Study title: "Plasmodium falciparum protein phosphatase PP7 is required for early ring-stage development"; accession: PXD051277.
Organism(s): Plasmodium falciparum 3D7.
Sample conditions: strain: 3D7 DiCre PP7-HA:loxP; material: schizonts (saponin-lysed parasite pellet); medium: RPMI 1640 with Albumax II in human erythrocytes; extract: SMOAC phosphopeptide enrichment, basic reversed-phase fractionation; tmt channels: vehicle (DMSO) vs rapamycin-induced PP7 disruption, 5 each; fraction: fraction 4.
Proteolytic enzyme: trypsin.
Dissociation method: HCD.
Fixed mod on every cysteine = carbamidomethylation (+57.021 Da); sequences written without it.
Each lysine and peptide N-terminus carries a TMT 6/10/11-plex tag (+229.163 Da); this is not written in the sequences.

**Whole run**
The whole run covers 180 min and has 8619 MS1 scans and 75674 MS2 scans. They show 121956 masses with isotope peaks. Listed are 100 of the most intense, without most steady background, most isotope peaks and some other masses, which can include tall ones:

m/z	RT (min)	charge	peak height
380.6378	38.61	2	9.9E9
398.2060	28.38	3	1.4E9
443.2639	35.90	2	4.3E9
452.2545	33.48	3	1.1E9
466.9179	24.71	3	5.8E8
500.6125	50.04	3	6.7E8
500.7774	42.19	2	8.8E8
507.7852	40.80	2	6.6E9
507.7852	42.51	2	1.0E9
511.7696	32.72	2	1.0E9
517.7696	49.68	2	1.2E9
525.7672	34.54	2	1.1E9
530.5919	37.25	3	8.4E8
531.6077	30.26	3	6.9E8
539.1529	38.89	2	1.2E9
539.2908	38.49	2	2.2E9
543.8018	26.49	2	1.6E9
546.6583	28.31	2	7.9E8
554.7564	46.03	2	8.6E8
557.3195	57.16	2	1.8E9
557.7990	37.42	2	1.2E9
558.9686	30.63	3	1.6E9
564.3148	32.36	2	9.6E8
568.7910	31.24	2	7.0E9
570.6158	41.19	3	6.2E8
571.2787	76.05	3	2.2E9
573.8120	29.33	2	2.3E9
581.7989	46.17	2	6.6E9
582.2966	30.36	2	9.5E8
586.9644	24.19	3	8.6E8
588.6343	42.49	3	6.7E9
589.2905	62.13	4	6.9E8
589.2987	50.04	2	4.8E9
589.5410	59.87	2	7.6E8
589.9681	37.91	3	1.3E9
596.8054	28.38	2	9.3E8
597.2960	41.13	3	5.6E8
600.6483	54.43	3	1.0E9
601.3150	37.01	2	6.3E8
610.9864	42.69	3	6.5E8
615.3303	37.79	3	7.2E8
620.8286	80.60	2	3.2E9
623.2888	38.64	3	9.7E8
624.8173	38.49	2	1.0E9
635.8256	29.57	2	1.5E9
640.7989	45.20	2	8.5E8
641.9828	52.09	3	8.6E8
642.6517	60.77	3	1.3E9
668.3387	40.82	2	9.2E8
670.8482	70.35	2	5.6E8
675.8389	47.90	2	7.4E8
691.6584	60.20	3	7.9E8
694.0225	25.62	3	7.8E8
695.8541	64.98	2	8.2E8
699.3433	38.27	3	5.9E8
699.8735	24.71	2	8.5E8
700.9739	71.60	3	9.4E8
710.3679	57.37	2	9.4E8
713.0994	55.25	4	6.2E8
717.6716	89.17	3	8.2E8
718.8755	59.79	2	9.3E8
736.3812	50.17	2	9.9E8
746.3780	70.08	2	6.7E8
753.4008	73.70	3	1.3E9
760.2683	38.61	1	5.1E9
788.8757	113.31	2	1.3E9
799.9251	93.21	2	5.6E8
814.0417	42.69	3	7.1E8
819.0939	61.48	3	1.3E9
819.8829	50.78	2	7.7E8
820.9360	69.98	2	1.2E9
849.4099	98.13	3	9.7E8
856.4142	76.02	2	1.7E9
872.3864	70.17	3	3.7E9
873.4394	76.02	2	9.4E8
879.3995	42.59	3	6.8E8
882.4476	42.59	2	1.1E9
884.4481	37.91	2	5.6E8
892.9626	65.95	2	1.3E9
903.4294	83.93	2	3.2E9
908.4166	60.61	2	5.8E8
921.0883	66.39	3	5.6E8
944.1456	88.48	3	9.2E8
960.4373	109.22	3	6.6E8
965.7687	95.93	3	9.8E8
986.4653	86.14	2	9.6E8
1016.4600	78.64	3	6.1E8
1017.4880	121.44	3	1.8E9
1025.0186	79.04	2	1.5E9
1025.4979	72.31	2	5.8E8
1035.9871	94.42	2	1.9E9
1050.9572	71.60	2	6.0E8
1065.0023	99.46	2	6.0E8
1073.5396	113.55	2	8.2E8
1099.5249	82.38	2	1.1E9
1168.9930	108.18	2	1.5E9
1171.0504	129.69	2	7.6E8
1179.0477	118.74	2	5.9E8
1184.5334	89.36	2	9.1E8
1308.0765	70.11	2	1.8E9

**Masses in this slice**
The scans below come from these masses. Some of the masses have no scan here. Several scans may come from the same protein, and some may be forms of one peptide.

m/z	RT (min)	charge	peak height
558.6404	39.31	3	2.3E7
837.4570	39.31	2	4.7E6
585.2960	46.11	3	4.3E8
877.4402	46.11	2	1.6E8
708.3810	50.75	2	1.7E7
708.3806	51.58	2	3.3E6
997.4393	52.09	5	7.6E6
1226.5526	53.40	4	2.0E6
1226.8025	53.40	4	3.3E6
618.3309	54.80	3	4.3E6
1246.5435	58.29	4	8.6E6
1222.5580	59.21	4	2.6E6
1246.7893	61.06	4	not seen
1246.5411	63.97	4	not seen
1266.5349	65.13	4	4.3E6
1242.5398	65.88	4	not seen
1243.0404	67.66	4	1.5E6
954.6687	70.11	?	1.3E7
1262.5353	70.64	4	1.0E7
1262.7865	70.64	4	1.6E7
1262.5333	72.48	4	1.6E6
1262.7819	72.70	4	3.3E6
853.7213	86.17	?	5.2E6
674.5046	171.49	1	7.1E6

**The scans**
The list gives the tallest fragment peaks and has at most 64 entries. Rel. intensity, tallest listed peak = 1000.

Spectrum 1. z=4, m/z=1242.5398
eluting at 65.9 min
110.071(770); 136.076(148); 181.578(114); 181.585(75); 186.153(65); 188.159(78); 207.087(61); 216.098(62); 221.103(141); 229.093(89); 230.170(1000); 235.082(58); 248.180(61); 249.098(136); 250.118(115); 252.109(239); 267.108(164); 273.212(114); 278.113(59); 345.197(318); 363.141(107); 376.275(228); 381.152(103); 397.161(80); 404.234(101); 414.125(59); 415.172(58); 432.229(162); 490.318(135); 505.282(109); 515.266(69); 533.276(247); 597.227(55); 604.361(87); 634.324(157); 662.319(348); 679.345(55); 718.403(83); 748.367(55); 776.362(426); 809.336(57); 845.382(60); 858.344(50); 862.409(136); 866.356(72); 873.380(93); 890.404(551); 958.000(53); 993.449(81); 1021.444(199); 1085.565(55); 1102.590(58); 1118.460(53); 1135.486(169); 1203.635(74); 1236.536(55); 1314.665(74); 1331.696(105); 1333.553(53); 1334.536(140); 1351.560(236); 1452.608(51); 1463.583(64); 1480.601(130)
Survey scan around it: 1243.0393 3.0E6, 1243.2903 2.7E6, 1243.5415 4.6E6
Best hit: DSTENNMNTDEHNYYNNGNIS(ph)SNDLENNIQTNNRNNNK
Confidence: uncertain, 40%
Also possible: DSTENNMNTDEHNYYNNGNISS(ph)NDLENNIQTNNRNNNK (uncertain, 40%); DSTENNMNTDEHNY(ph)YNNGNISSNDLENNIQTNNRNNNK (outside chance, 5%); DSTENNMNTDEHNYY(ph)NNGNISSNDLENNIQTNNRNNNK (outside chance, 5%)
The peaks do not settle the modification site.
Source protein: Novel putative transporter 1, putative (PF3D7_0104800, Q8I291)
Identified fragments (best match):
mz,ion
110.071,H immonium
136.076,Y immonium
216.098,internal NT
229.093,internal NN
230.170,tag ion
249.098,internal EH-H2O
250.118,internal NY-CO
252.109,internal HN
267.108,internal EH
278.113,internal NY
345.197,b1
363.141,internal EHN-H2O
376.275,y1
381.152,internal EHN
404.234,a2
415.172,internal HNY
432.229,b2
490.318,y2
505.282,a3
515.266,b3-H2O
533.276,b3
604.361,y3
634.324,a4
662.319,b4
718.403,y4
748.367,a5
776.362,b5
809.336,b12++
862.409,a6
866.356,b13++
873.380,b6-NH3
890.404,b6
958.000,y14++
993.449,a7
1021.444,b7
1085.565,y7-NH3
1102.590,y7
1118.460,b8-NH3
1135.486,b8
1203.635,y8
1236.536,b9
1314.665,y9-NH3
1331.696,y9
1333.553,b10-H2O
1334.536,b10-NH3
1351.560,b10
1452.608,a11
1463.583,b11-NH3
1480.601,b11

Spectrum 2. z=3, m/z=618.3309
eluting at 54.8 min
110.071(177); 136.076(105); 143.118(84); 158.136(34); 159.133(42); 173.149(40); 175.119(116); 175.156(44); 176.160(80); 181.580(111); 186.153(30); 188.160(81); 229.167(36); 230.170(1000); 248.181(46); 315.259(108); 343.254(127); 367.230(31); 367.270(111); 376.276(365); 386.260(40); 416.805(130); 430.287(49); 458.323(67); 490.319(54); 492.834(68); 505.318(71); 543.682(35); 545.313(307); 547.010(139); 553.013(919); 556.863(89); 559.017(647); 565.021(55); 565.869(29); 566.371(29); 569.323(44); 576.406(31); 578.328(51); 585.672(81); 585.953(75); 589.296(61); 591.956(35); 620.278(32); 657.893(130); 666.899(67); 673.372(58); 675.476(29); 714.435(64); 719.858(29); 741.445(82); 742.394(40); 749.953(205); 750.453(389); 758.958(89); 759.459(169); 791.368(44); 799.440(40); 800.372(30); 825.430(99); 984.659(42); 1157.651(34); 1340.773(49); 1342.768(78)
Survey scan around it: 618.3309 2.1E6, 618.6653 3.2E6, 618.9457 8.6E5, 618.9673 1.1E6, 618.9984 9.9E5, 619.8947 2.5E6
Best hit: ISDQS(ph)T(ph)VKK
Confidence: secure, 99%
Source protein: Novel putative transporter 1, putative (PF3D7_0104800, Q8I291)
Identified fragments:
mz,ion
230.170,tag ion
315.259,a1
343.254,b1
367.270,y2++
376.276,y1
416.805,y3++
430.287,b2
458.323,y4-H3PO4++
545.313,b3
585.672,p-H3PO4+++
673.372,b4
742.394,b5-H3PO4

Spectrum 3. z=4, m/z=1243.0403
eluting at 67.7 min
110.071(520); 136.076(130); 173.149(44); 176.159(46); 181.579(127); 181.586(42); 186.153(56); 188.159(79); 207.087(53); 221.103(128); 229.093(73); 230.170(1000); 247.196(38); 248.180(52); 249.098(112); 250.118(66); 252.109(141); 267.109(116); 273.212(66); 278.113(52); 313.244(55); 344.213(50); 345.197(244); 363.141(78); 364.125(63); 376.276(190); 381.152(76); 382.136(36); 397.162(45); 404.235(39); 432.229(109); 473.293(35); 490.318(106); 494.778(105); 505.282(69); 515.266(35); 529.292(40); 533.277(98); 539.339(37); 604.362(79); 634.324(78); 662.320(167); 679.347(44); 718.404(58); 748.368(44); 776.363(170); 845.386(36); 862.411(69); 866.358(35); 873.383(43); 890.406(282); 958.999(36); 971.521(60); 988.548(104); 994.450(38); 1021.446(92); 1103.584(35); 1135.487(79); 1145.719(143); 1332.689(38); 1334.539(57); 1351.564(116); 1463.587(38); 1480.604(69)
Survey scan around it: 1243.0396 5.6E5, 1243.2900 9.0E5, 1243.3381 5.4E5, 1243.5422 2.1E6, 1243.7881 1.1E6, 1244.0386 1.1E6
Best hit: DSTENNMNTDEHNYY(ph)NNGNISSNDLENNIQTN(deam)NRNNNK via the M+1 peak
Confidence: favoured, 80%
Source protein: Novel putative transporter 1, putative (PF3D7_0104800, Q8I291), if the peptide is right
Identified fragments:
mz,ion
110.071,H immonium
136.076,Y immonium
229.093,internal NN
230.170,tag ion
249.098,internal EH-H2O
250.118,internal NY-CO
252.109,internal HN
267.109,internal EH
278.113,internal NY
345.197,b1
363.141,internal EHN-H2O
364.125,internal DEH-H2O
376.276,y1
381.152,internal EHN
382.136,internal DEH
404.235,a2
432.229,b2
473.293,y2-NH3
490.318,y2
494.778,y6++
505.282,a3
515.266,b3-H2O
533.277,b3
604.362,y3
634.324,a4
662.320,b4
718.404,y4
748.368,a5
776.363,b5
862.411,a6
866.358,b13++
873.383,b6-NH3
890.406,b6
971.521,y6-NH3
988.548,y6
1021.446,b7
1103.584,y7
1135.487,b8
1332.689,y9
1334.539,b10-NH3
1351.564,b10
1463.587,b11-NH3
1480.604,b11

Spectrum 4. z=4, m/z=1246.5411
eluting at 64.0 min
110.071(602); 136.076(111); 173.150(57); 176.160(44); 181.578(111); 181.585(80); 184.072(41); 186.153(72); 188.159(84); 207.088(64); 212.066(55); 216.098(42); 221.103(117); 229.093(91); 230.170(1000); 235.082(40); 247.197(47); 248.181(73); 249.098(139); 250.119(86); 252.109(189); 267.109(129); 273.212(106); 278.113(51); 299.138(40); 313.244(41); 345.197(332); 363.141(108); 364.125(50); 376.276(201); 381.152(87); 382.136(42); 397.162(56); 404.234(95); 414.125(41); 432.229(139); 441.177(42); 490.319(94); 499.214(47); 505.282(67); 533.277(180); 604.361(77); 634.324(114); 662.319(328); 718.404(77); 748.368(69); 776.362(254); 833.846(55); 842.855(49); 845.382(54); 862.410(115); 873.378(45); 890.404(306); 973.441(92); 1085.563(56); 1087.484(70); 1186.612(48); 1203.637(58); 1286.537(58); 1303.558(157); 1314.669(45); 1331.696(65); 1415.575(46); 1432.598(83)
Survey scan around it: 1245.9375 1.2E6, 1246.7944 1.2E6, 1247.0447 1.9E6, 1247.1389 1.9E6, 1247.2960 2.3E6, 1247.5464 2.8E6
Best hit: DSTENNM(ox)NTDEHNYYNNGNIS(ph)SNDLENNIQTNNRNNNK
Confidence: outside chance, 30%
Also possible: DSTENNM(ox)NTDEHNYYNNGNISS(ph)NDLENNIQTNNRNNNK (outside chance, 30%); DSTENNM(ox)NT(ph)DEHNYYNNGNISSNDLENNIQTNNRNNNK (outside chance, 15%); DSTENNM(ox)NTDEHNY(ph)YNNGNISSNDLENNIQTNNRNNNK (outside chance, 5%)
The peaks do not settle the modification site.
Source protein: Novel putative transporter 1, putative (PF3D7_0104800, Q8I291), if the peptide is right
Identified fragments (best match):
mz,ion
110.071,H immonium
136.076,Y immonium
216.098,internal NT
229.093,internal NN
230.170,tag ion
249.098,internal EH-H2O
250.119,internal NY-CO
252.109,internal HN
267.109,internal EH
278.113,internal NY
345.197,b1
363.141,internal EHN-H2O
364.125,internal DEH-H2O
376.276,y1
381.152,internal EHN
382.136,internal DEH
404.234,a2
432.229,b2
441.177,internal NYY
490.319,y2
505.282,a3
533.277,b3
604.361,y3
634.324,a4
662.319,b4
718.404,y4
748.368,a5
776.362,b5
862.410,a6
873.378,b6-NH3
890.404,b6
973.441,b7-CH4SO
1085.563,y7-NH3
1087.484,b8-CH4SO
1186.612,y8-NH3
1203.637,y8
1303.558,b10-CH4SO
1314.669,y9-NH3
1331.696,y9
1432.598,b11-CH4SO

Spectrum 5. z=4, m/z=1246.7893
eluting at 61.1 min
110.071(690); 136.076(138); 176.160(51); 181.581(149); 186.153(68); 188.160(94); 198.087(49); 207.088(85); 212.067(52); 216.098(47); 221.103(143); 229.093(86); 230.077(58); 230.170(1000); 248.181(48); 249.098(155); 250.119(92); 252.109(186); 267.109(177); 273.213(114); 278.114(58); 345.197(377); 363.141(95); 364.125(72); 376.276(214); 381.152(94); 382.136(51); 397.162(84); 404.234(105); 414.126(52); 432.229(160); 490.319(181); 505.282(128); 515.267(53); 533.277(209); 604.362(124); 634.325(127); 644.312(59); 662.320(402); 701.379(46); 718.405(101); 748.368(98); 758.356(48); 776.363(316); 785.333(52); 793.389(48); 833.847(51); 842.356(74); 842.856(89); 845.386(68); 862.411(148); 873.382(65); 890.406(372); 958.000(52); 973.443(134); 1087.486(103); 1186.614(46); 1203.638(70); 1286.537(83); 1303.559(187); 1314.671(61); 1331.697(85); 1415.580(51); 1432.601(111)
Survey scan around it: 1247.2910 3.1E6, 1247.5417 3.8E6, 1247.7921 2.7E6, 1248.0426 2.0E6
Best hit: DSTENNM(ox)NTDEHNY(ph)YNN(deam)GNISSNDLENNIQTNNRNNNK
Confidence: outside chance, 25%
Also possible: DSTENNM(ox)NTDEHNYYNNGNIS(ph)SNDLENNIQTNNRNNNK via the M+1 peak (outside chance, 15%); DSTENNM(ox)NTDEHNYYNNGNISS(ph)NDLENNIQTNNRNNNK via the M+1 peak (outside chance, 10%); DSTENNM(ox)NT(ph)DEHNYYNNGNISSNDLENNIQTNNRNNNK via the M+1 peak (outside chance, 10%)
Source protein: Novel putative transporter 1, putative (PF3D7_0104800, Q8I291), if the peptide is right
Identified fragments (best match):
mz,ion
110.071,H immonium
136.076,Y immonium
198.087,internal NT-H2O
216.098,internal NT
229.093,internal NN
230.077,internal NN(deam)
230.170,tag ion
249.098,internal EH-H2O
250.119,internal YN-CO
252.109,internal HN
267.109,internal EH
278.114,internal YN
345.197,b1
363.141,internal EHN-H2O
364.125,internal DEH-H2O
376.276,y1
381.152,internal EHN
382.136,internal DEH
404.234,a2
432.229,b2
490.319,y2
505.282,a3
515.267,b3-H2O
533.277,b3
604.362,y3
634.325,a4
644.312,b4-H2O
662.320,b4
701.379,y4-NH3
718.405,y4
748.368,a5
758.356,b5-H2O
776.363,b5
862.411,a6
873.382,b6-NH3
890.406,b6
958.000,y14++
973.443,b7-CH4SO
1087.486,b8-CH4SO
1186.614,y8-NH3
1203.638,y8
1303.559,b10-CH4SO
1314.671,y9-NH3
1331.697,y9
1432.601,b11-CH4SO

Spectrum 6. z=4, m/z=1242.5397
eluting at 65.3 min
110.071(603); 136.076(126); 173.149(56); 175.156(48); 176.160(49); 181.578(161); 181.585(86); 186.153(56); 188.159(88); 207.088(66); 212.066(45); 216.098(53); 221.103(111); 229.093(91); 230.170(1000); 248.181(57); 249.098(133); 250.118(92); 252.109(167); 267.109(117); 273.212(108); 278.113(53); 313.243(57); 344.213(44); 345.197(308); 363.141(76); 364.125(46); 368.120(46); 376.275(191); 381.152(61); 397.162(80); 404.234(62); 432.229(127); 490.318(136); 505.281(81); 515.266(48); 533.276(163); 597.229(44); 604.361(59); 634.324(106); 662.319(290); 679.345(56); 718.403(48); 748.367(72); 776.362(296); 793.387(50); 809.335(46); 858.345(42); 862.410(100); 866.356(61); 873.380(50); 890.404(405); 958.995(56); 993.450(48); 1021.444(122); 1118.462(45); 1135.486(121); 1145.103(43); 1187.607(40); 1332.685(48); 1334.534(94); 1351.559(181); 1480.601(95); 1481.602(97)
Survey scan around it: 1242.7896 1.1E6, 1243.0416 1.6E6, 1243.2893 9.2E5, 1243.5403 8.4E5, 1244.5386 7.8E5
Best hit: DSTENNMNTDEHNYYNNGNISSNDLENNIQT(ph)NNRNNNK
Confidence: outside chance, 30%
Also possible: DSTENNMNTDEHNYYNNGNIS(ph)SNDLENNIQTNNRNNNK (outside chance, 25%); DSTENNMNTDEHNYYNNGNISS(ph)NDLENNIQTNNRNNNK (outside chance, 25%); DSTENNMNTDEHNY(ph)YNNGNISSNDLENNIQTNNRNNNK (outside chance, 5%)
The peaks do not settle the modification site.
Source protein: Novel putative transporter 1, putative (PF3D7_0104800, Q8I291)
Identified fragments (best match):
mz,ion
110.071,H immonium
136.076,Y immonium
216.098,internal NT
229.093,internal NN
230.170,tag ion
249.098,internal EH-H2O
250.118,internal NY-CO
252.109,internal HN
267.109,internal EH
278.113,internal NY
345.197,b1
363.141,internal EHN-H2O
376.275,y1
381.152,internal EHN
404.234,a2
432.229,b2
490.318,y2
505.281,a3
515.266,b3-H2O
533.276,b3
604.361,y3
634.324,a4
662.319,b4
718.403,y4
748.367,a5
776.362,b5
809.335,b12++
862.410,a6
866.356,b13++
873.380,b6-NH3
890.404,b6
993.450,a7
1021.444,b7
1118.462,b8-NH3
1135.486,b8
1334.534,b10-NH3
1351.559,b10
1480.601,b11
1481.602,b11 isotope

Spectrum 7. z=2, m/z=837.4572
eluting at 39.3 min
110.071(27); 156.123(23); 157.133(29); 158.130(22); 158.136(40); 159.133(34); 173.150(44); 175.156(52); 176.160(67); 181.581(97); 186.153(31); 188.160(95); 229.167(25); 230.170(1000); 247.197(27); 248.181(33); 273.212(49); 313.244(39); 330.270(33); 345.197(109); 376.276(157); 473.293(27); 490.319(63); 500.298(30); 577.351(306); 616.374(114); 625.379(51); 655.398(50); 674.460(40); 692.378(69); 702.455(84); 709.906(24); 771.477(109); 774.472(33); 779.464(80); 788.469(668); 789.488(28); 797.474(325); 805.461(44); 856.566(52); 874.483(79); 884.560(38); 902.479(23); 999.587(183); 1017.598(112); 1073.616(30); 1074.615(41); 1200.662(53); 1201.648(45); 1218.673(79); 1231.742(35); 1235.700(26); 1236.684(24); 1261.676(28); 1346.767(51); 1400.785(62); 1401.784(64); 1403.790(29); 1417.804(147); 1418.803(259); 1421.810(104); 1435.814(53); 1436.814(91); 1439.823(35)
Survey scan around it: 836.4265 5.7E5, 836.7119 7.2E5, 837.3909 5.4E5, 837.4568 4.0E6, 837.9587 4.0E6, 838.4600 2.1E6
Best hit: DKS(ph)IDSNK
Confidence: secure, 99%
Source protein: Novel putative transporter 1, putative (PF3D7_0104800, Q8I291)
Identified fragments:
mz,ion
230.170,tag ion
345.197,b1
376.276,y1
473.293,y2-NH3
490.319,y2
500.298,b5-H3PO4++
577.351,y3
616.374,y7-H3PO4++
674.460,a2
692.378,y4
702.455,b2
771.477,b3-H3PO4
788.469,p-H3PO4++
805.461,y5
874.483,y6-H3PO4
884.560,b4-H3PO4
999.587,b5-H3PO4
1200.662,b7-H3PO4
1231.742,y7-H3PO4

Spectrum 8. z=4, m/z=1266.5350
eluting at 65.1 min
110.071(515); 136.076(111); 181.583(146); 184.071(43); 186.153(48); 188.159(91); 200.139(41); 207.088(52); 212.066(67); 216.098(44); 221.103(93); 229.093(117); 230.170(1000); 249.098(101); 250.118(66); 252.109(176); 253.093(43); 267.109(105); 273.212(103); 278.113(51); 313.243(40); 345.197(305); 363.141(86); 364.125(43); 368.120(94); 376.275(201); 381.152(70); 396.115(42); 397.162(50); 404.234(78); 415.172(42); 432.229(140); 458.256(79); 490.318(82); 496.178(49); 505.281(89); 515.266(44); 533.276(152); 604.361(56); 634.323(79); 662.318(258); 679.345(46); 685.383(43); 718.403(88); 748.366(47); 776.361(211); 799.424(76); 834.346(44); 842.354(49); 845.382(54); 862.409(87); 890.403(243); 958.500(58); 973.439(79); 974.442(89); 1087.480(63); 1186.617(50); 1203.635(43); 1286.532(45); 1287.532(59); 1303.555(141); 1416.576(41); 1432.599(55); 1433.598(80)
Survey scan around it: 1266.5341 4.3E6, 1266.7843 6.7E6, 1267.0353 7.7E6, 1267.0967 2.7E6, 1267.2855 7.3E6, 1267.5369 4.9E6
Best hit: DSTENNM(ox)NTDEHNYYNNGNIS(ph)S(ph)NDLENNIQTNNRNNNK
Confidence: outside chance, 15%
Also possible: DSTENNM(ox)NT(ph)DEHNYYNNGNIS(ph)SNDLENNIQTNNRNNNK (outside chance, 10%); DSTENNM(ox)NT(ph)DEHNYYNNGNISS(ph)NDLENNIQTNNRNNNK (outside chance, 10%); DSTENNM(ox)NTDEHNY(ph)YNNGNIS(ph)SNDLENNIQTNNRNNNK (outside chance, 10%)
The peaks do not settle the modification site.
Source protein: Novel putative transporter 1, putative (PF3D7_0104800, Q8I291), if the peptide is right
Identified fragments (best match):
mz,ion
110.071,H immonium
136.076,Y immonium
230.170,tag ion
345.197,b1
363.141,internal EHN-H2O
376.275,y1
381.152,internal EHN
404.234,a2
415.172,internal HNY
432.229,b2
490.318,y2
496.178,internal DEHN
505.281,a3
515.266,b3-H2O
533.276,b3
604.361,y3
634.323,a4
662.318,b4
718.403,y4
748.366,a5
776.361,b5
862.409,a6
890.403,b6
973.439,b7-CH4SO
974.442,b7-CH4SO isotope
1087.480,b8-CH4SO
1186.617,y8-NH3
1203.635,y8
1303.555,b10-CH4SO
1432.599,b11-CH4SO
1433.598,b11-CH4SO isotope

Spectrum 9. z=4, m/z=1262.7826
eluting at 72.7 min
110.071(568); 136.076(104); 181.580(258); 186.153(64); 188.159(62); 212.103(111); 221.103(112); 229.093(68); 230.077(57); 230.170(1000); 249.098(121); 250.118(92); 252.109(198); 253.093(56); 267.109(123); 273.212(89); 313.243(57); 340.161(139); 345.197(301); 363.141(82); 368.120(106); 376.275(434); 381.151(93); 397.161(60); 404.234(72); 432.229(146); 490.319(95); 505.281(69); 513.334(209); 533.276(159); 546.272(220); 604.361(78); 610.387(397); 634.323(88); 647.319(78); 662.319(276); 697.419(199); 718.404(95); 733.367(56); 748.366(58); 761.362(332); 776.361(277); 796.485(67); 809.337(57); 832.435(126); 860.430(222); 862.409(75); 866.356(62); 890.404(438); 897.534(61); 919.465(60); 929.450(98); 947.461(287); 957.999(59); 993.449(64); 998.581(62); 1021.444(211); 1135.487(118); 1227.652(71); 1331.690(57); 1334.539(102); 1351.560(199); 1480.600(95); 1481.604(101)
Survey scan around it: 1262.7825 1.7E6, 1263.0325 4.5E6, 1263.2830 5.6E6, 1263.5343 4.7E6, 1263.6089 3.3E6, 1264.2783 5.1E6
Best hit: DSTENNMNTDEHNYYNNGNIS(ph)S(ph)NDLENNIQTNNRNNNK via the M+1 peak
Confidence: outside chance, 20%
Also possible: DSTENNMNTDEHNY(ph)Y(ph)NN(deam)GNISSNDLENNIQTNNRNNNK (outside chance, 15%); DSTENNMNTDEHNY(ph)YNNGNIS(ph)SNDLENNIQTNNRNNNK via the M+1 peak (outside chance, 10%); DSTENNMNTDEHNYY(ph)NNGNIS(ph)SNDLENNIQTNNRNNNK via the M+1 peak (outside chance, 10%)
Source protein: Novel putative transporter 1, putative (PF3D7_0104800, Q8I291), if the peptide is right
Identified fragments (best match):
mz,ion
110.071,H immonium
136.076,Y immonium
229.093,internal NN
230.077,internal ND
230.170,tag ion
249.098,internal EH-H2O
252.109,internal HN
267.109,internal EH
345.197,b1
363.141,internal EHN-H2O
376.275,y1
381.151,internal EHN
404.234,a2
432.229,b2
490.319,y2
505.281,a3
533.276,b3
604.361,y3
634.323,a4
662.319,b4
718.404,y4
748.366,a5
776.361,b5
809.337,b12++
862.409,a6
866.356,b13++
890.404,b6
957.999,y14++
993.449,a7
1021.444,b7
1135.487,b8
1331.690,y9
1334.539,b10-NH3
1351.560,b10
1480.600,b11
1481.604,b11 isotope

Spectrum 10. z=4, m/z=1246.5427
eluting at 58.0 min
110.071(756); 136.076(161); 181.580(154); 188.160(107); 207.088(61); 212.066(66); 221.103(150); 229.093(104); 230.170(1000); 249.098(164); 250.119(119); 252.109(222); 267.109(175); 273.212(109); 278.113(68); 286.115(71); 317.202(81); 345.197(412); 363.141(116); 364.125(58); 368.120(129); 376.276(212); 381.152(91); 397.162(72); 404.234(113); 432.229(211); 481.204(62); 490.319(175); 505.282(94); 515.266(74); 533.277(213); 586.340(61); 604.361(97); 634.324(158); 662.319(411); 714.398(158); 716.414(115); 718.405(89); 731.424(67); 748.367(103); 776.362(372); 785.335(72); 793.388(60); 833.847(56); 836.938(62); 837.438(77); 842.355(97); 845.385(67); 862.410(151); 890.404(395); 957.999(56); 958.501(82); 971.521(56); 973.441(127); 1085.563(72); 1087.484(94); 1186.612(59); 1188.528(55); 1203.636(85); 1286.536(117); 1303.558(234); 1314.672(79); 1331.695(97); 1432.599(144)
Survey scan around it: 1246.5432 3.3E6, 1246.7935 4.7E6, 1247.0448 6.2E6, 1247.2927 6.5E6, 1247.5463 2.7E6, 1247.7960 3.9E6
Best hit: DSTENNM(ox)NTDEHNYYNNGNIS(ph)SNDLENNIQTNNRNNNK
Confidence: outside chance, 25%
Also possible: DSTENNM(ox)NT(ph)DEHNYYNNGNISSNDLENNIQTNNRNNNK (outside chance, 25%); DSTENNM(ox)NTDEHNYYNNGNISS(ph)NDLENNIQTNNRNNNK (outside chance, 25%); DSTENNM(ox)NTDEHNY(ph)YNNGNISSNDLENNIQTNNRNNNK (outside chance, 5%)
The peaks do not settle the modification site.
Source protein: Novel putative transporter 1, putative (PF3D7_0104800, Q8I291)
Identified fragments (best match):
mz,ion
110.071,H immonium
136.076,Y immonium
229.093,internal NN
230.170,tag ion
249.098,internal EH-H2O
250.119,internal NY-CO
252.109,internal HN
267.109,internal EH
278.113,internal NY
286.115,internal NNG
317.202,a1
345.197,b1
363.141,internal EHN-H2O
368.120,internal IS(ph)S
376.276,y1
381.152,internal EHN
404.234,a2
432.229,b2
490.319,y2
505.282,a3
515.266,b3-H2O
533.277,b3
604.361,y3
634.324,a4
662.319,b4
718.405,y4
748.367,a5
776.362,b5
836.938,y12++
837.438,y12++ isotope
862.410,a6
890.404,b6
957.999,y14++
958.501,y14++ isotope
971.521,y6-NH3
973.441,b7-CH4SO
1085.563,y7-NH3
1087.484,b8-CH4SO
1186.612,y8-NH3
1188.528,b9-CH4SO
1203.636,y8
1303.558,b10-CH4SO
1314.672,y9-NH3
1331.695,y9
1432.599,b11-CH4SO

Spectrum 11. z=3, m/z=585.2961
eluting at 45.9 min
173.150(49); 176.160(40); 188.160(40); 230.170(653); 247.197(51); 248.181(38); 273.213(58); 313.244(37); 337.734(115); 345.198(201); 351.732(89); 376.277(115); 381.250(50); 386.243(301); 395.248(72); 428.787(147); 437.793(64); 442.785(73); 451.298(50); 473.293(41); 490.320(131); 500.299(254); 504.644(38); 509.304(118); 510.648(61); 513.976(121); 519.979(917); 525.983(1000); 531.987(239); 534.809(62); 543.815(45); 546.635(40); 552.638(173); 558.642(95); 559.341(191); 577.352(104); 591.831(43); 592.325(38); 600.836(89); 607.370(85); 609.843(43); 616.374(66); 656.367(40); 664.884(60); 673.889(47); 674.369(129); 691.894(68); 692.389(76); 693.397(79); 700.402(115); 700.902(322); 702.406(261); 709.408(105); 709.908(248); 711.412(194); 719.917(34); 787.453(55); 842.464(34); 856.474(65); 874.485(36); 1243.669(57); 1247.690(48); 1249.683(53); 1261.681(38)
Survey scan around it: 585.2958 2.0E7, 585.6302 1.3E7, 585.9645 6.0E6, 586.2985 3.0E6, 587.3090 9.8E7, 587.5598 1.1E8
Relative to scan 7, the neutral mass is about 79.97 Da heavier. The peaks in common include scan 7's b1, y1 and y2.
Best hit: DKS(ph)IDS(ph)NK
Confidence: secure, 99%
Source protein: Novel putative transporter 1, putative (PF3D7_0104800, Q8I291)
Identified fragments:
mz,ion
230.170,tag ion
345.198,b1
351.732,b2++
376.277,y1
386.243,b3-H3PO4++
442.785,b4-H3PO4++
473.293,y2-NH3
490.320,y2
500.299,b5-H3PO4++
552.638,p-H3PO4+++
559.341,y3-H3PO4
656.367,y7-H3PO4++
674.369,y4-H3PO4
787.453,y5-H3PO4

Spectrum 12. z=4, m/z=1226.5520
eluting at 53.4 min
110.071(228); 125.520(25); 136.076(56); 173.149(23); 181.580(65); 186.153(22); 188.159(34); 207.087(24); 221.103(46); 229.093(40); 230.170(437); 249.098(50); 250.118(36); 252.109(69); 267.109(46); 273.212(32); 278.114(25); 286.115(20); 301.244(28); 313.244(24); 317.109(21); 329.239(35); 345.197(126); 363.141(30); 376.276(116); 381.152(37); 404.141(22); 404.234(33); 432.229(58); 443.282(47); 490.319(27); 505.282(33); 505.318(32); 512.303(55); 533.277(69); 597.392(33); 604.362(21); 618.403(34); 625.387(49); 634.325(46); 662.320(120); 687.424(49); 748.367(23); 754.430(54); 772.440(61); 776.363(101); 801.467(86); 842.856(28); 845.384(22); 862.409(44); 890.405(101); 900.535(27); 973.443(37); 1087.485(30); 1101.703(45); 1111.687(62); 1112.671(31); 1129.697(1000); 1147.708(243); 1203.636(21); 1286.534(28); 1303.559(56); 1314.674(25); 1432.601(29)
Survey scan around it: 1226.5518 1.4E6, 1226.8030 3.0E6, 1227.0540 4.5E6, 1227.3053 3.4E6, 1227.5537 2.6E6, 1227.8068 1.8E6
Best hit: DSTENNM(ox)NTDEHNYYNNGNISSNDLENNIQTNNRNNNK
Confidence: probable, 90%
Source protein: Novel putative transporter 1, putative (PF3D7_0104800, Q8I291)
Identified fragments:
mz,ion
110.071,H immonium
136.076,Y immonium
230.170,tag ion
286.115,internal NNG
317.109,internal SND
345.197,b1
363.141,internal EHN-H2O
376.276,y1
381.152,internal EHN
404.141,internal SSND
404.234,a2
432.229,b2
490.319,y2
505.282,a3
533.277,b3
604.362,y3
634.325,a4
662.320,b4
748.367,a5
776.363,b5
862.409,a6
890.405,b6
973.443,b7-CH4SO
1087.485,b8-CH4SO
1203.636,y8
1303.559,b10-CH4SO
1314.674,y9-NH3
1432.601,b11-CH4SO

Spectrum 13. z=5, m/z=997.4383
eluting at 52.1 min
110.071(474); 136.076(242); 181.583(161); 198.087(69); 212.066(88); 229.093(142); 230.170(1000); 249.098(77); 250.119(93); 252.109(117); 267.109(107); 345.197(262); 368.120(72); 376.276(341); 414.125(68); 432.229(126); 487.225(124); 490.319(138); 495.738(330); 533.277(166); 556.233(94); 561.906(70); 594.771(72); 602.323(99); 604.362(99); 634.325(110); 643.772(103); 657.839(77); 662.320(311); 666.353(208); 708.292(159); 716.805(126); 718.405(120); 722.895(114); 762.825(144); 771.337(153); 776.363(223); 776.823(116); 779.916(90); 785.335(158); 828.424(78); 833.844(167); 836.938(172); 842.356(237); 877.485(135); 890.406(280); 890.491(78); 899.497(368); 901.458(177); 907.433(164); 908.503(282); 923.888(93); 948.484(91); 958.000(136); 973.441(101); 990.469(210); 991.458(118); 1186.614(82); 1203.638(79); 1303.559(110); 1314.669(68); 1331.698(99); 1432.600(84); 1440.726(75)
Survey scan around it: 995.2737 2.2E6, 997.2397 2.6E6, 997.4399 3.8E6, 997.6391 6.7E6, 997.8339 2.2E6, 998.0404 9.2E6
Best hit: DSTENNM(ox)NTDEHNYYNNGNIS(ph)SNDLENNIQTNNRNNNK
Confidence: outside chance, 30%
Also possible: DSTENNM(ox)NTDEHNYYNNGNISS(ph)NDLENNIQTNNRNNNK (outside chance, 30%); DSTENNM(ox)NT(ph)DEHNYYNNGNISSNDLENNIQTNNRNNNK (outside chance, 20%)
The peaks do not settle the modification site.
Source protein: Novel putative transporter 1, putative (PF3D7_0104800, Q8I291), if the peptide is right
Identified fragments (best match):
mz,ion
110.071,H immonium
136.076,Y immonium
229.093,internal NN
230.170,tag ion
249.098,internal EH-H2O
252.109,internal HN
267.109,internal EH
345.197,b1
368.120,internal IS(ph)S
376.276,y1
432.229,b2
490.319,y2
533.277,b3
602.323,y8++
604.362,y3
634.325,a4
657.839,y9-NH3++
662.320,b4
666.353,y9++
718.405,y4
722.895,y10++
776.363,b5
779.916,y11++
828.424,y12-NH3++
836.938,y12++
890.406,b6
901.458,y13++
958.000,y14++
973.441,b7-CH4SO
1186.614,y8-NH3
1203.638,y8
1303.559,b10-CH4SO
1314.669,y9-NH3
1331.698,y9
1432.600,b11-CH4SO

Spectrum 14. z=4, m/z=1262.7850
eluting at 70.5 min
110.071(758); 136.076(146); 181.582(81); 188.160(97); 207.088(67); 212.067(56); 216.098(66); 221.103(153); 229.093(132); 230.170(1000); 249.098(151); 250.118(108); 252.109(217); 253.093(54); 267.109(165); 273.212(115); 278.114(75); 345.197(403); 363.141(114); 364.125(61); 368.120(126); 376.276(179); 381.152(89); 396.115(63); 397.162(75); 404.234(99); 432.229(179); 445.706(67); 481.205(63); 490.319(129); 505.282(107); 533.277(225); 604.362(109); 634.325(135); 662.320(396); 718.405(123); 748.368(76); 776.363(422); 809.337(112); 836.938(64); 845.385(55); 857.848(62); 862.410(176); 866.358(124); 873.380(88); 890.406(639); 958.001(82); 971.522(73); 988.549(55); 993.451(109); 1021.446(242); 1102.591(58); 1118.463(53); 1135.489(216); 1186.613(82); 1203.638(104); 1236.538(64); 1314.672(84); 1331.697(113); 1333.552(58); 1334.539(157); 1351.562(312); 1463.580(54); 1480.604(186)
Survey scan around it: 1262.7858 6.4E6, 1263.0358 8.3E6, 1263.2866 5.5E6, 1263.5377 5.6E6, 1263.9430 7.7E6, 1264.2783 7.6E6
Best hit: DSTENNMNTDEHNYYNNGNIS(ph)S(ph)NDLENNIQTNNRNNNK via the M+1 peak
Confidence: outside chance, 35%
Also possible: DSTENNMNTDEHNY(ph)YNNGNIS(ph)SNDLENNIQTNNRNNNK via the M+1 peak (outside chance, 15%); DSTENNMNTDEHNYY(ph)NNGNIS(ph)SNDLENNIQTNNRNNNK via the M+1 peak (outside chance, 15%); DSTENNMNTDEHNY(ph)YNNGNISS(ph)NDLENNIQTNNRNNNK via the M+1 peak (outside chance, 15%)
The peaks do not settle the modification site.
Source protein: Novel putative transporter 1, putative (PF3D7_0104800, Q8I291), if the peptide is right
Identified fragments (best match):
mz,ion
110.071,H immonium
136.076,Y immonium
216.098,internal NT
229.093,internal NN
230.170,tag ion
249.098,internal EH-H2O
250.118,internal NY-CO
252.109,internal HN
267.109,internal EH
278.114,internal NY
345.197,b1
363.141,internal EHN-H2O
376.276,y1
381.152,internal EHN
404.234,a2
432.229,b2
490.319,y2
505.282,a3
533.277,b3
604.362,y3
634.325,a4
662.320,b4
718.405,y4
748.368,a5
776.363,b5
809.337,b12++
836.938,y12++
857.848,b13-NH3++
862.410,a6
866.358,b13++
873.380,b6-NH3
890.406,b6
958.001,y14++
971.522,y6-NH3
988.549,y6
993.451,a7
1021.446,b7
1102.591,y7
1118.463,b8-NH3
1135.489,b8
1186.613,y8-NH3
1203.638,y8
1236.538,b9
1314.672,y9-NH3
1331.697,y9
1333.552,b10-H2O
1334.539,b10-NH3
1351.562,b10
1463.580,b11-NH3
1480.604,b11

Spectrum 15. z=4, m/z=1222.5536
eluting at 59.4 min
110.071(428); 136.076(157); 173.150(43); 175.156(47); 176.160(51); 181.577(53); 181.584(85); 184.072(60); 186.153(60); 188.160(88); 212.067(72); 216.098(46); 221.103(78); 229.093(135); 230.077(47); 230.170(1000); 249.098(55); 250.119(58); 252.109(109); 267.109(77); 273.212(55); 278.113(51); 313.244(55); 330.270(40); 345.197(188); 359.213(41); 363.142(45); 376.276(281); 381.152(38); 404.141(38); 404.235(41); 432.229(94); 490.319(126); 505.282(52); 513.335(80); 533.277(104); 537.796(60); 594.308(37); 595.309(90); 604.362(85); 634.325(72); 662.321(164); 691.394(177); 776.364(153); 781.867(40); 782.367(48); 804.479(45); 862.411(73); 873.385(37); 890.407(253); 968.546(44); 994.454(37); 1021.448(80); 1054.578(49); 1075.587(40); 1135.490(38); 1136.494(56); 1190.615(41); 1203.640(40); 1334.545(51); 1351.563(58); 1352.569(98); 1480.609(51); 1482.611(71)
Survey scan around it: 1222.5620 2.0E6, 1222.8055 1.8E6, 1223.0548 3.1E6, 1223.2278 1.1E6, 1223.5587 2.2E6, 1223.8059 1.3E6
Relative to scan 12, the neutral mass is about 15.99 Da lighter. The peaks in common include that scan's b3, b4, b5, b6, y1, y2, y3 and y8.
Best hit: DSTENNMNTDEHNYYNNGNISSNDLENNIQTNNRNNNK
Confidence: probable, 90%
Source protein: Novel putative transporter 1, putative (PF3D7_0104800, Q8I291)
Identified fragments:
mz,ion
110.071,H immonium
136.076,Y immonium
216.098,internal NT
229.093,internal NN
230.077,internal ND
230.170,tag ion
249.098,internal EH-H2O
250.119,internal NY-CO
252.109,internal HN
267.109,internal EH
278.113,internal NY
345.197,b1
363.142,internal EHN-H2O
376.276,y1
381.152,internal EHN
404.141,internal SSND
404.235,a2
432.229,b2
490.319,y2
505.282,a3
533.277,b3
604.362,y3
634.325,a4
662.321,b4
776.364,b5
862.411,a6
873.385,b6-NH3
890.407,b6
1021.448,b7
1135.490,b8
1203.640,y8
1334.545,b10-NH3
1351.563,b10
1480.609,b11

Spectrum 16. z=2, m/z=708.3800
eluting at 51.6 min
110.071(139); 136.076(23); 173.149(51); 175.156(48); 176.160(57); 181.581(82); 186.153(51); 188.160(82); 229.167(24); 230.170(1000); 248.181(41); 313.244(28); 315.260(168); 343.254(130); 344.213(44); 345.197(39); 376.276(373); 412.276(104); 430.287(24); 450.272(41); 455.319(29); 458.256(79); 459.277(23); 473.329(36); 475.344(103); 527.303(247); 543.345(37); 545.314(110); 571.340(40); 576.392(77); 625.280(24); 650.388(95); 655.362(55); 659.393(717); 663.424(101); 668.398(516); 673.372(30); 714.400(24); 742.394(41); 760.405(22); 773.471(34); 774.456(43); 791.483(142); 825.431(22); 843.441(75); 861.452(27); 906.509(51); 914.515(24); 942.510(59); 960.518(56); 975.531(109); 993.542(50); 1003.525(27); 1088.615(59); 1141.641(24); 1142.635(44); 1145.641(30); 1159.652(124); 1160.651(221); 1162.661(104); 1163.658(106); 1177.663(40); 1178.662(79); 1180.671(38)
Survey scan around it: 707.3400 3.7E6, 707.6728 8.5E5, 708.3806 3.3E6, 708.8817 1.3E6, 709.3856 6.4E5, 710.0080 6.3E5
Best hit: IS(ph)DQSTVK
Confidence: secure, 99%
Source protein: Novel putative transporter 1, putative (PF3D7_0104800, Q8I291)
Identified fragments:
mz,ion
230.170,tag ion
315.260,a1
343.254,b1
376.276,y1
412.276,b2-H3PO4
475.344,y2
527.303,b3-H3PO4
576.392,y3
625.280,b3
655.362,b4-H3PO4
659.393,p-H3PO4++
663.424,y4
742.394,b5-H3PO4
773.471,y5-H2O
774.456,y5-NH3
791.483,y5
843.441,b6-H3PO4
906.509,y6
942.510,b7-H3PO4
975.531,y7-H3PO4

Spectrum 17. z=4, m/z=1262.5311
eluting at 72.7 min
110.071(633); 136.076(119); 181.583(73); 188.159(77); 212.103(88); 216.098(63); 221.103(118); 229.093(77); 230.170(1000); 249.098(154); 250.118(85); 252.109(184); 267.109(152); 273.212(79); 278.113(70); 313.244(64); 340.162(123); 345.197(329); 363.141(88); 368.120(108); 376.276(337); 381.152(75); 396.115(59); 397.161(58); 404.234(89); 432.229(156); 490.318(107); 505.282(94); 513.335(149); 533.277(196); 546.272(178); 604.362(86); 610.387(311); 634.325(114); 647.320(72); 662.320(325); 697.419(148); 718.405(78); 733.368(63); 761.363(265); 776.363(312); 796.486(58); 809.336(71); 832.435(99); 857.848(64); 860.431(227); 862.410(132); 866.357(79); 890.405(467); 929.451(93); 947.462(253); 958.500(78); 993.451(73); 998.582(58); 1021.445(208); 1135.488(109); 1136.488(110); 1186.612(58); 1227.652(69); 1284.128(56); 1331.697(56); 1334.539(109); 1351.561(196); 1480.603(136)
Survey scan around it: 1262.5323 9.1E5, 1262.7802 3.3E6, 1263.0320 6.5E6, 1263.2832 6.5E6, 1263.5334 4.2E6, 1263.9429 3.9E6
Best hit: DSTENNMNTDEHNYYNNGNIS(ph)S(ph)NDLENNIQTNNRNNNK
Confidence: outside chance, 30%
Also possible: DSTENNMNTDEHNYY(ph)NNGNIS(ph)SNDLENNIQTNNRNNNK (outside chance, 15%); DSTENNMNTDEHNYY(ph)NNGNISS(ph)NDLENNIQTNNRNNNK (outside chance, 15%); DSTENNMNTDEHNY(ph)YNNGNIS(ph)SNDLENNIQTNNRNNNK (outside chance, 15%)
The peaks do not settle the modification site.
Source protein: Novel putative transporter 1, putative (PF3D7_0104800, Q8I291), if the peptide is right
Identified fragments (best match):
mz,ion
110.071,H immonium
136.076,Y immonium
216.098,internal NT
229.093,internal NN
230.170,tag ion
249.098,internal EH-H2O
250.118,internal NY-CO
252.109,internal HN
267.109,internal EH
278.113,internal NY
345.197,b1
363.141,internal EHN-H2O
376.276,y1
381.152,internal EHN
404.234,a2
432.229,b2
490.318,y2
505.282,a3
533.277,b3
604.362,y3
634.325,a4
662.320,b4
718.405,y4
776.363,b5
809.336,b12++
857.848,b13-NH3++
862.410,a6
866.357,b13++
890.405,b6
993.451,a7
1021.445,b7
1135.488,b8
1136.488,b8 isotope
1186.612,y8-NH3
1331.697,y9
1334.539,b10-NH3
1351.561,b10
1480.603,b11

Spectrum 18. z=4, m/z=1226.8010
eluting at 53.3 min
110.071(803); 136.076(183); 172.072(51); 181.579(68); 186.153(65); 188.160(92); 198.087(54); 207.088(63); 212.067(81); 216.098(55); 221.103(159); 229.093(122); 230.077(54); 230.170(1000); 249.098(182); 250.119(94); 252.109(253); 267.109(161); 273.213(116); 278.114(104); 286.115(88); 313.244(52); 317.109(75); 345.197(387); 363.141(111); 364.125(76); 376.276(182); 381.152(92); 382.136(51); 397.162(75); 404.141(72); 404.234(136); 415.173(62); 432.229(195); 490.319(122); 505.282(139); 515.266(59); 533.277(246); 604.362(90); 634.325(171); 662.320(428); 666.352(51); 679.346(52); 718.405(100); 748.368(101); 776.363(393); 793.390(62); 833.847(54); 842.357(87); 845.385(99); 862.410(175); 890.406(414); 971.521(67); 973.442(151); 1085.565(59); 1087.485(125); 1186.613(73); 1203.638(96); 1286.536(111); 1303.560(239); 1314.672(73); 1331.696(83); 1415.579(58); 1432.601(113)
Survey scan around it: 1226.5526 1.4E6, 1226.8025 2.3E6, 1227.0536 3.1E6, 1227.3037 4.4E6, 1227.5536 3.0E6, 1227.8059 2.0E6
Best hit: DSTENNM(ox)NTDEHNYYNNGNISSNDLENNIQTNNRNNNK via the M+1 peak
Confidence: uncertain, 45%
Also possible: DSTENNM(ox)NTDEHNYYNN(deam)GNISSNDLENNIQTNNRNNNK (outside chance, 20%)
A deamidated peptide is hard to tell from a heavier isotope of the unmodified one.
Source protein: Novel putative transporter 1, putative (PF3D7_0104800, Q8I291), if the peptide is right
Identified fragments (best match):
mz,ion
110.071,H immonium
136.076,Y immonium
172.072,internal NG
198.087,internal NT-H2O
216.098,internal NT
229.093,internal NN
230.077,internal ND
230.170,tag ion
249.098,internal EH-H2O
250.119,internal NY-CO
252.109,internal HN
267.109,internal EH
278.114,internal NY
286.115,internal NNG
317.109,internal SND
345.197,b1
363.141,internal EHN-H2O
364.125,internal DEH-H2O
376.276,y1
381.152,internal EHN
382.136,internal DEH
404.141,internal SSND
404.234,a2
415.173,internal HNY
432.229,b2
490.319,y2
505.282,a3
515.266,b3-H2O
533.277,b3
604.362,y3
634.325,a4
662.320,b4
666.352,y9++
718.405,y4
748.368,a5
776.363,b5
862.410,a6
890.406,b6
971.521,y6-NH3
973.442,b7-CH4SO
1085.565,y7-NH3
1087.485,b8-CH4SO
1186.613,y8-NH3
1203.638,y8
1303.560,b10-CH4SO
1314.672,y9-NH3
1331.696,y9
1432.601,b11-CH4SO

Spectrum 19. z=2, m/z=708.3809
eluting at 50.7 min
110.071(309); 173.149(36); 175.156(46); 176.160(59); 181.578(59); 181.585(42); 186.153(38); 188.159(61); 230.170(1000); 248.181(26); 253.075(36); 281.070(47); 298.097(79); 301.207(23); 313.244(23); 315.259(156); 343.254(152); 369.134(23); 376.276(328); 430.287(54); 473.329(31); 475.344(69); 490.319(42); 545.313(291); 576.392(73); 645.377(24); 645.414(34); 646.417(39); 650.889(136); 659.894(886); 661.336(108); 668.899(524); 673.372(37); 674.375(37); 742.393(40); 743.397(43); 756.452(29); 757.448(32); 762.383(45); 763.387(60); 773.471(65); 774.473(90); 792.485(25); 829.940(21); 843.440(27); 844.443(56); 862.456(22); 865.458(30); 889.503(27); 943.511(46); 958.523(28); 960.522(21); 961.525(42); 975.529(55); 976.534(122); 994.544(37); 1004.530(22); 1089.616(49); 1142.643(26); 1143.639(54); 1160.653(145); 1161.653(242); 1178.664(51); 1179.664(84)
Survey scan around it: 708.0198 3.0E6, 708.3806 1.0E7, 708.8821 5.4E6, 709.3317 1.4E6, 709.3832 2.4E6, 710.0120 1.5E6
The same precursor as scan 16. A modification may sit on another residue here, which would move the fragments between the two sites. Recurring here: scan 16's b1, y1, y2 and y3.
Best hit: ISDQS(ph)TVK
Confidence: secure, 98%
Source protein: Novel putative transporter 1, putative (PF3D7_0104800, Q8I291)
Identified fragments:
mz,ion
230.170,tag ion
315.259,a1
343.254,b1
376.276,y1
430.287,b2
475.344,y2
545.313,b3
576.392,y3
645.377,a4
645.414,y4-H3PO4
673.372,b4
742.393,b5-H3PO4
743.397,y4
773.471,y5-H3PO4
843.440,b6-H3PO4
975.529,y7-H3PO4

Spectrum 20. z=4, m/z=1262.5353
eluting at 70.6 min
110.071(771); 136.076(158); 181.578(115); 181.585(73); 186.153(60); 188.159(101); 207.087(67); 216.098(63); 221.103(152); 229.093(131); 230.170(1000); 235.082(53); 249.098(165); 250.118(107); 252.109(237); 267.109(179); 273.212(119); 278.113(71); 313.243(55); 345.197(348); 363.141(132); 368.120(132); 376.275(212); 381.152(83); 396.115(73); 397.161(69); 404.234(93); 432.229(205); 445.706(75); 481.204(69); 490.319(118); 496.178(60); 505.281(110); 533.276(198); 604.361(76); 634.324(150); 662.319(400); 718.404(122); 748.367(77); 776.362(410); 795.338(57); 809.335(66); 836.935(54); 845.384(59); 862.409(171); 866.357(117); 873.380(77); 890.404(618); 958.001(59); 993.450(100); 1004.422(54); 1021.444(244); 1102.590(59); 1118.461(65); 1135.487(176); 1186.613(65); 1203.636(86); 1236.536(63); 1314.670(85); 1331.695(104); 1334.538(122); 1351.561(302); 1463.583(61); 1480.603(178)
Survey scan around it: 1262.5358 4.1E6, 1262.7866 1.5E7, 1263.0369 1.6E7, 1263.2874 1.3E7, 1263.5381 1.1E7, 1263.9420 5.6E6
Best hit: DSTENNMNTDEHNYYNNGNIS(ph)S(ph)NDLENNIQTNNRNNNK
Confidence: outside chance, 35%
Also possible: DSTENNMNTDEHNY(ph)YNNGNIS(ph)SNDLENNIQTNNRNNNK (outside chance, 15%); DSTENNMNTDEHNYY(ph)NNGNIS(ph)SNDLENNIQTNNRNNNK (outside chance, 15%); DSTENNMNTDEHNY(ph)YNNGNISS(ph)NDLENNIQTNNRNNNK (outside chance, 15%)
The peaks do not settle the modification site.
Source protein: Novel putative transporter 1, putative (PF3D7_0104800, Q8I291), if the peptide is right
Identified fragments (best match):
mz,ion
110.071,H immonium
136.076,Y immonium
216.098,internal NT
229.093,internal NN
230.170,tag ion
249.098,internal EH-H2O
250.118,internal NY-CO
252.109,internal HN
267.109,internal EH
278.113,internal NY
345.197,b1
363.141,internal EHN-H2O
376.275,y1
381.152,internal EHN
404.234,a2
432.229,b2
490.319,y2
496.178,internal DEHN
505.281,a3
533.276,b3
604.361,y3
634.324,a4
662.319,b4
718.404,y4
748.367,a5
776.362,b5
809.335,b12++
836.935,y12++
862.409,a6
866.357,b13++
873.380,b6-NH3
890.404,b6
958.001,y14++
993.450,a7
1004.422,b7-NH3
1021.444,b7
1102.590,y7
1118.461,b8-NH3
1135.487,b8
1186.613,y8-NH3
1203.636,y8
1236.536,b9
1314.670,y9-NH3
1331.695,y9
1334.538,b10-NH3
1351.561,b10
1463.583,b11-NH3
1480.603,b11

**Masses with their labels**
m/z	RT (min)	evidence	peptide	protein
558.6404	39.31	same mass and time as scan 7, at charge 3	DKS(ph)IDSNK	Novel putative transporter 1, putative (Q8I291)
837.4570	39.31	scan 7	DKS(ph)IDSNK	Novel putative transporter 1, putative (Q8I291)
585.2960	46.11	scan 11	DKS(ph)IDS(ph)NK	Novel putative transporter 1, putative (Q8I291)
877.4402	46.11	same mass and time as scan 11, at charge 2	DKS(ph)IDS(ph)NK	Novel putative transporter 1, putative (Q8I291)
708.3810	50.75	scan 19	ISDQS(ph)TVK	Novel putative transporter 1, putative (Q8I291)
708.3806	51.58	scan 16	IS(ph)DQSTVK	Novel putative transporter 1, putative (Q8I291)
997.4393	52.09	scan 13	DSTENNM(ox)NTDEHNYYNNGNIS(ph)SNDLENNIQTNNRNNNK (only a guess)	Novel putative transporter 1, putative (Q8I291), if the peptide is right
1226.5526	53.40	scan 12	DSTENNM(ox)NTDEHNYYNNGNISSNDLENNIQTNNRNNNK	Novel putative transporter 1, putative (Q8I291)
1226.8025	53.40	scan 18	DSTENNM(ox)NTDEHNYYNNGNISSNDLENNIQTNNRNNNK via the M+1 peak (only a guess)	Novel putative transporter 1, putative (Q8I291), if the peptide is right
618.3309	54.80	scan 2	ISDQS(ph)T(ph)VKK	Novel putative transporter 1, putative (Q8I291)
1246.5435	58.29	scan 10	DSTENNM(ox)NTDEHNYYNNGNIS(ph)SNDLENNIQTNNRNNNK (site uncertain)	Novel putative transporter 1, putative (Q8I291)
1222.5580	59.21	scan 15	DSTENNMNTDEHNYYNNGNISSNDLENNIQTNNRNNNK	Novel putative transporter 1, putative (Q8I291)
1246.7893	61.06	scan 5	DSTENNM(ox)NTDEHNY(ph)YNN(deam)GNISSNDLENNIQTNNRNNNK (only a guess)	Novel putative transporter 1, putative (Q8I291), if the peptide is right
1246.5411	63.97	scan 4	DSTENNM(ox)NTDEHNYYNNGNIS(ph)SNDLENNIQTNNRNNNK (only a guess)	Novel putative transporter 1, putative (Q8I291), if the peptide is right
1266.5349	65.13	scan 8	DSTENNM(ox)NTDEHNYYNNGNIS(ph)S(ph)NDLENNIQTNNRNNNK (only a guess)	Novel putative transporter 1, putative (Q8I291), if the peptide is right
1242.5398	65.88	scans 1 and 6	DSTENNMNTDEHNYYNNGNIS(ph)SNDLENNIQTNNRNNNK (site uncertain)	Novel putative transporter 1, putative (Q8I291)
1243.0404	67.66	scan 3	DSTENNMNTDEHNYY(ph)NNGNISSNDLENNIQTN(deam)NRNNNK via the M+1 peak (uncertain)	Novel putative transporter 1, putative (Q8I291), if the peptide is right
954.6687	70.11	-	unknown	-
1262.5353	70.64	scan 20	DSTENNMNTDEHNYYNNGNIS(ph)S(ph)NDLENNIQTNNRNNNK (only a guess)	Novel putative transporter 1, putative (Q8I291), if the peptide is right
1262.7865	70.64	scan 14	DSTENNMNTDEHNYYNNGNIS(ph)S(ph)NDLENNIQTNNRNNNK via the M+1 peak (only a guess)	Novel putative transporter 1, putative (Q8I291), if the peptide is right
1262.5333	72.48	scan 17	DSTENNMNTDEHNYYNNGNIS(ph)S(ph)NDLENNIQTNNRNNNK (only a guess)	Novel putative transporter 1, putative (Q8I291), if the peptide is right
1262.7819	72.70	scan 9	DSTENNMNTDEHNYYNNGNIS(ph)S(ph)NDLENNIQTNNRNNNK via the M+1 peak (only a guess)	Novel putative transporter 1, putative (Q8I291), if the peptide is right
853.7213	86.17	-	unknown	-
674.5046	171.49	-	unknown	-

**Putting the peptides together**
- Scans 1, 2, 6, 7, 10, 11, 12, 15, 16 and 19: 4 peptides of Novel putative transporter 1, putative (PF3D7_0104800, Q8I291). These scans cover residues 286-323 and 343-359 of its 577 residues. Scans 3, 4, 5, 8, 9, 13, 14, 17, 18 and 20 may belong here too.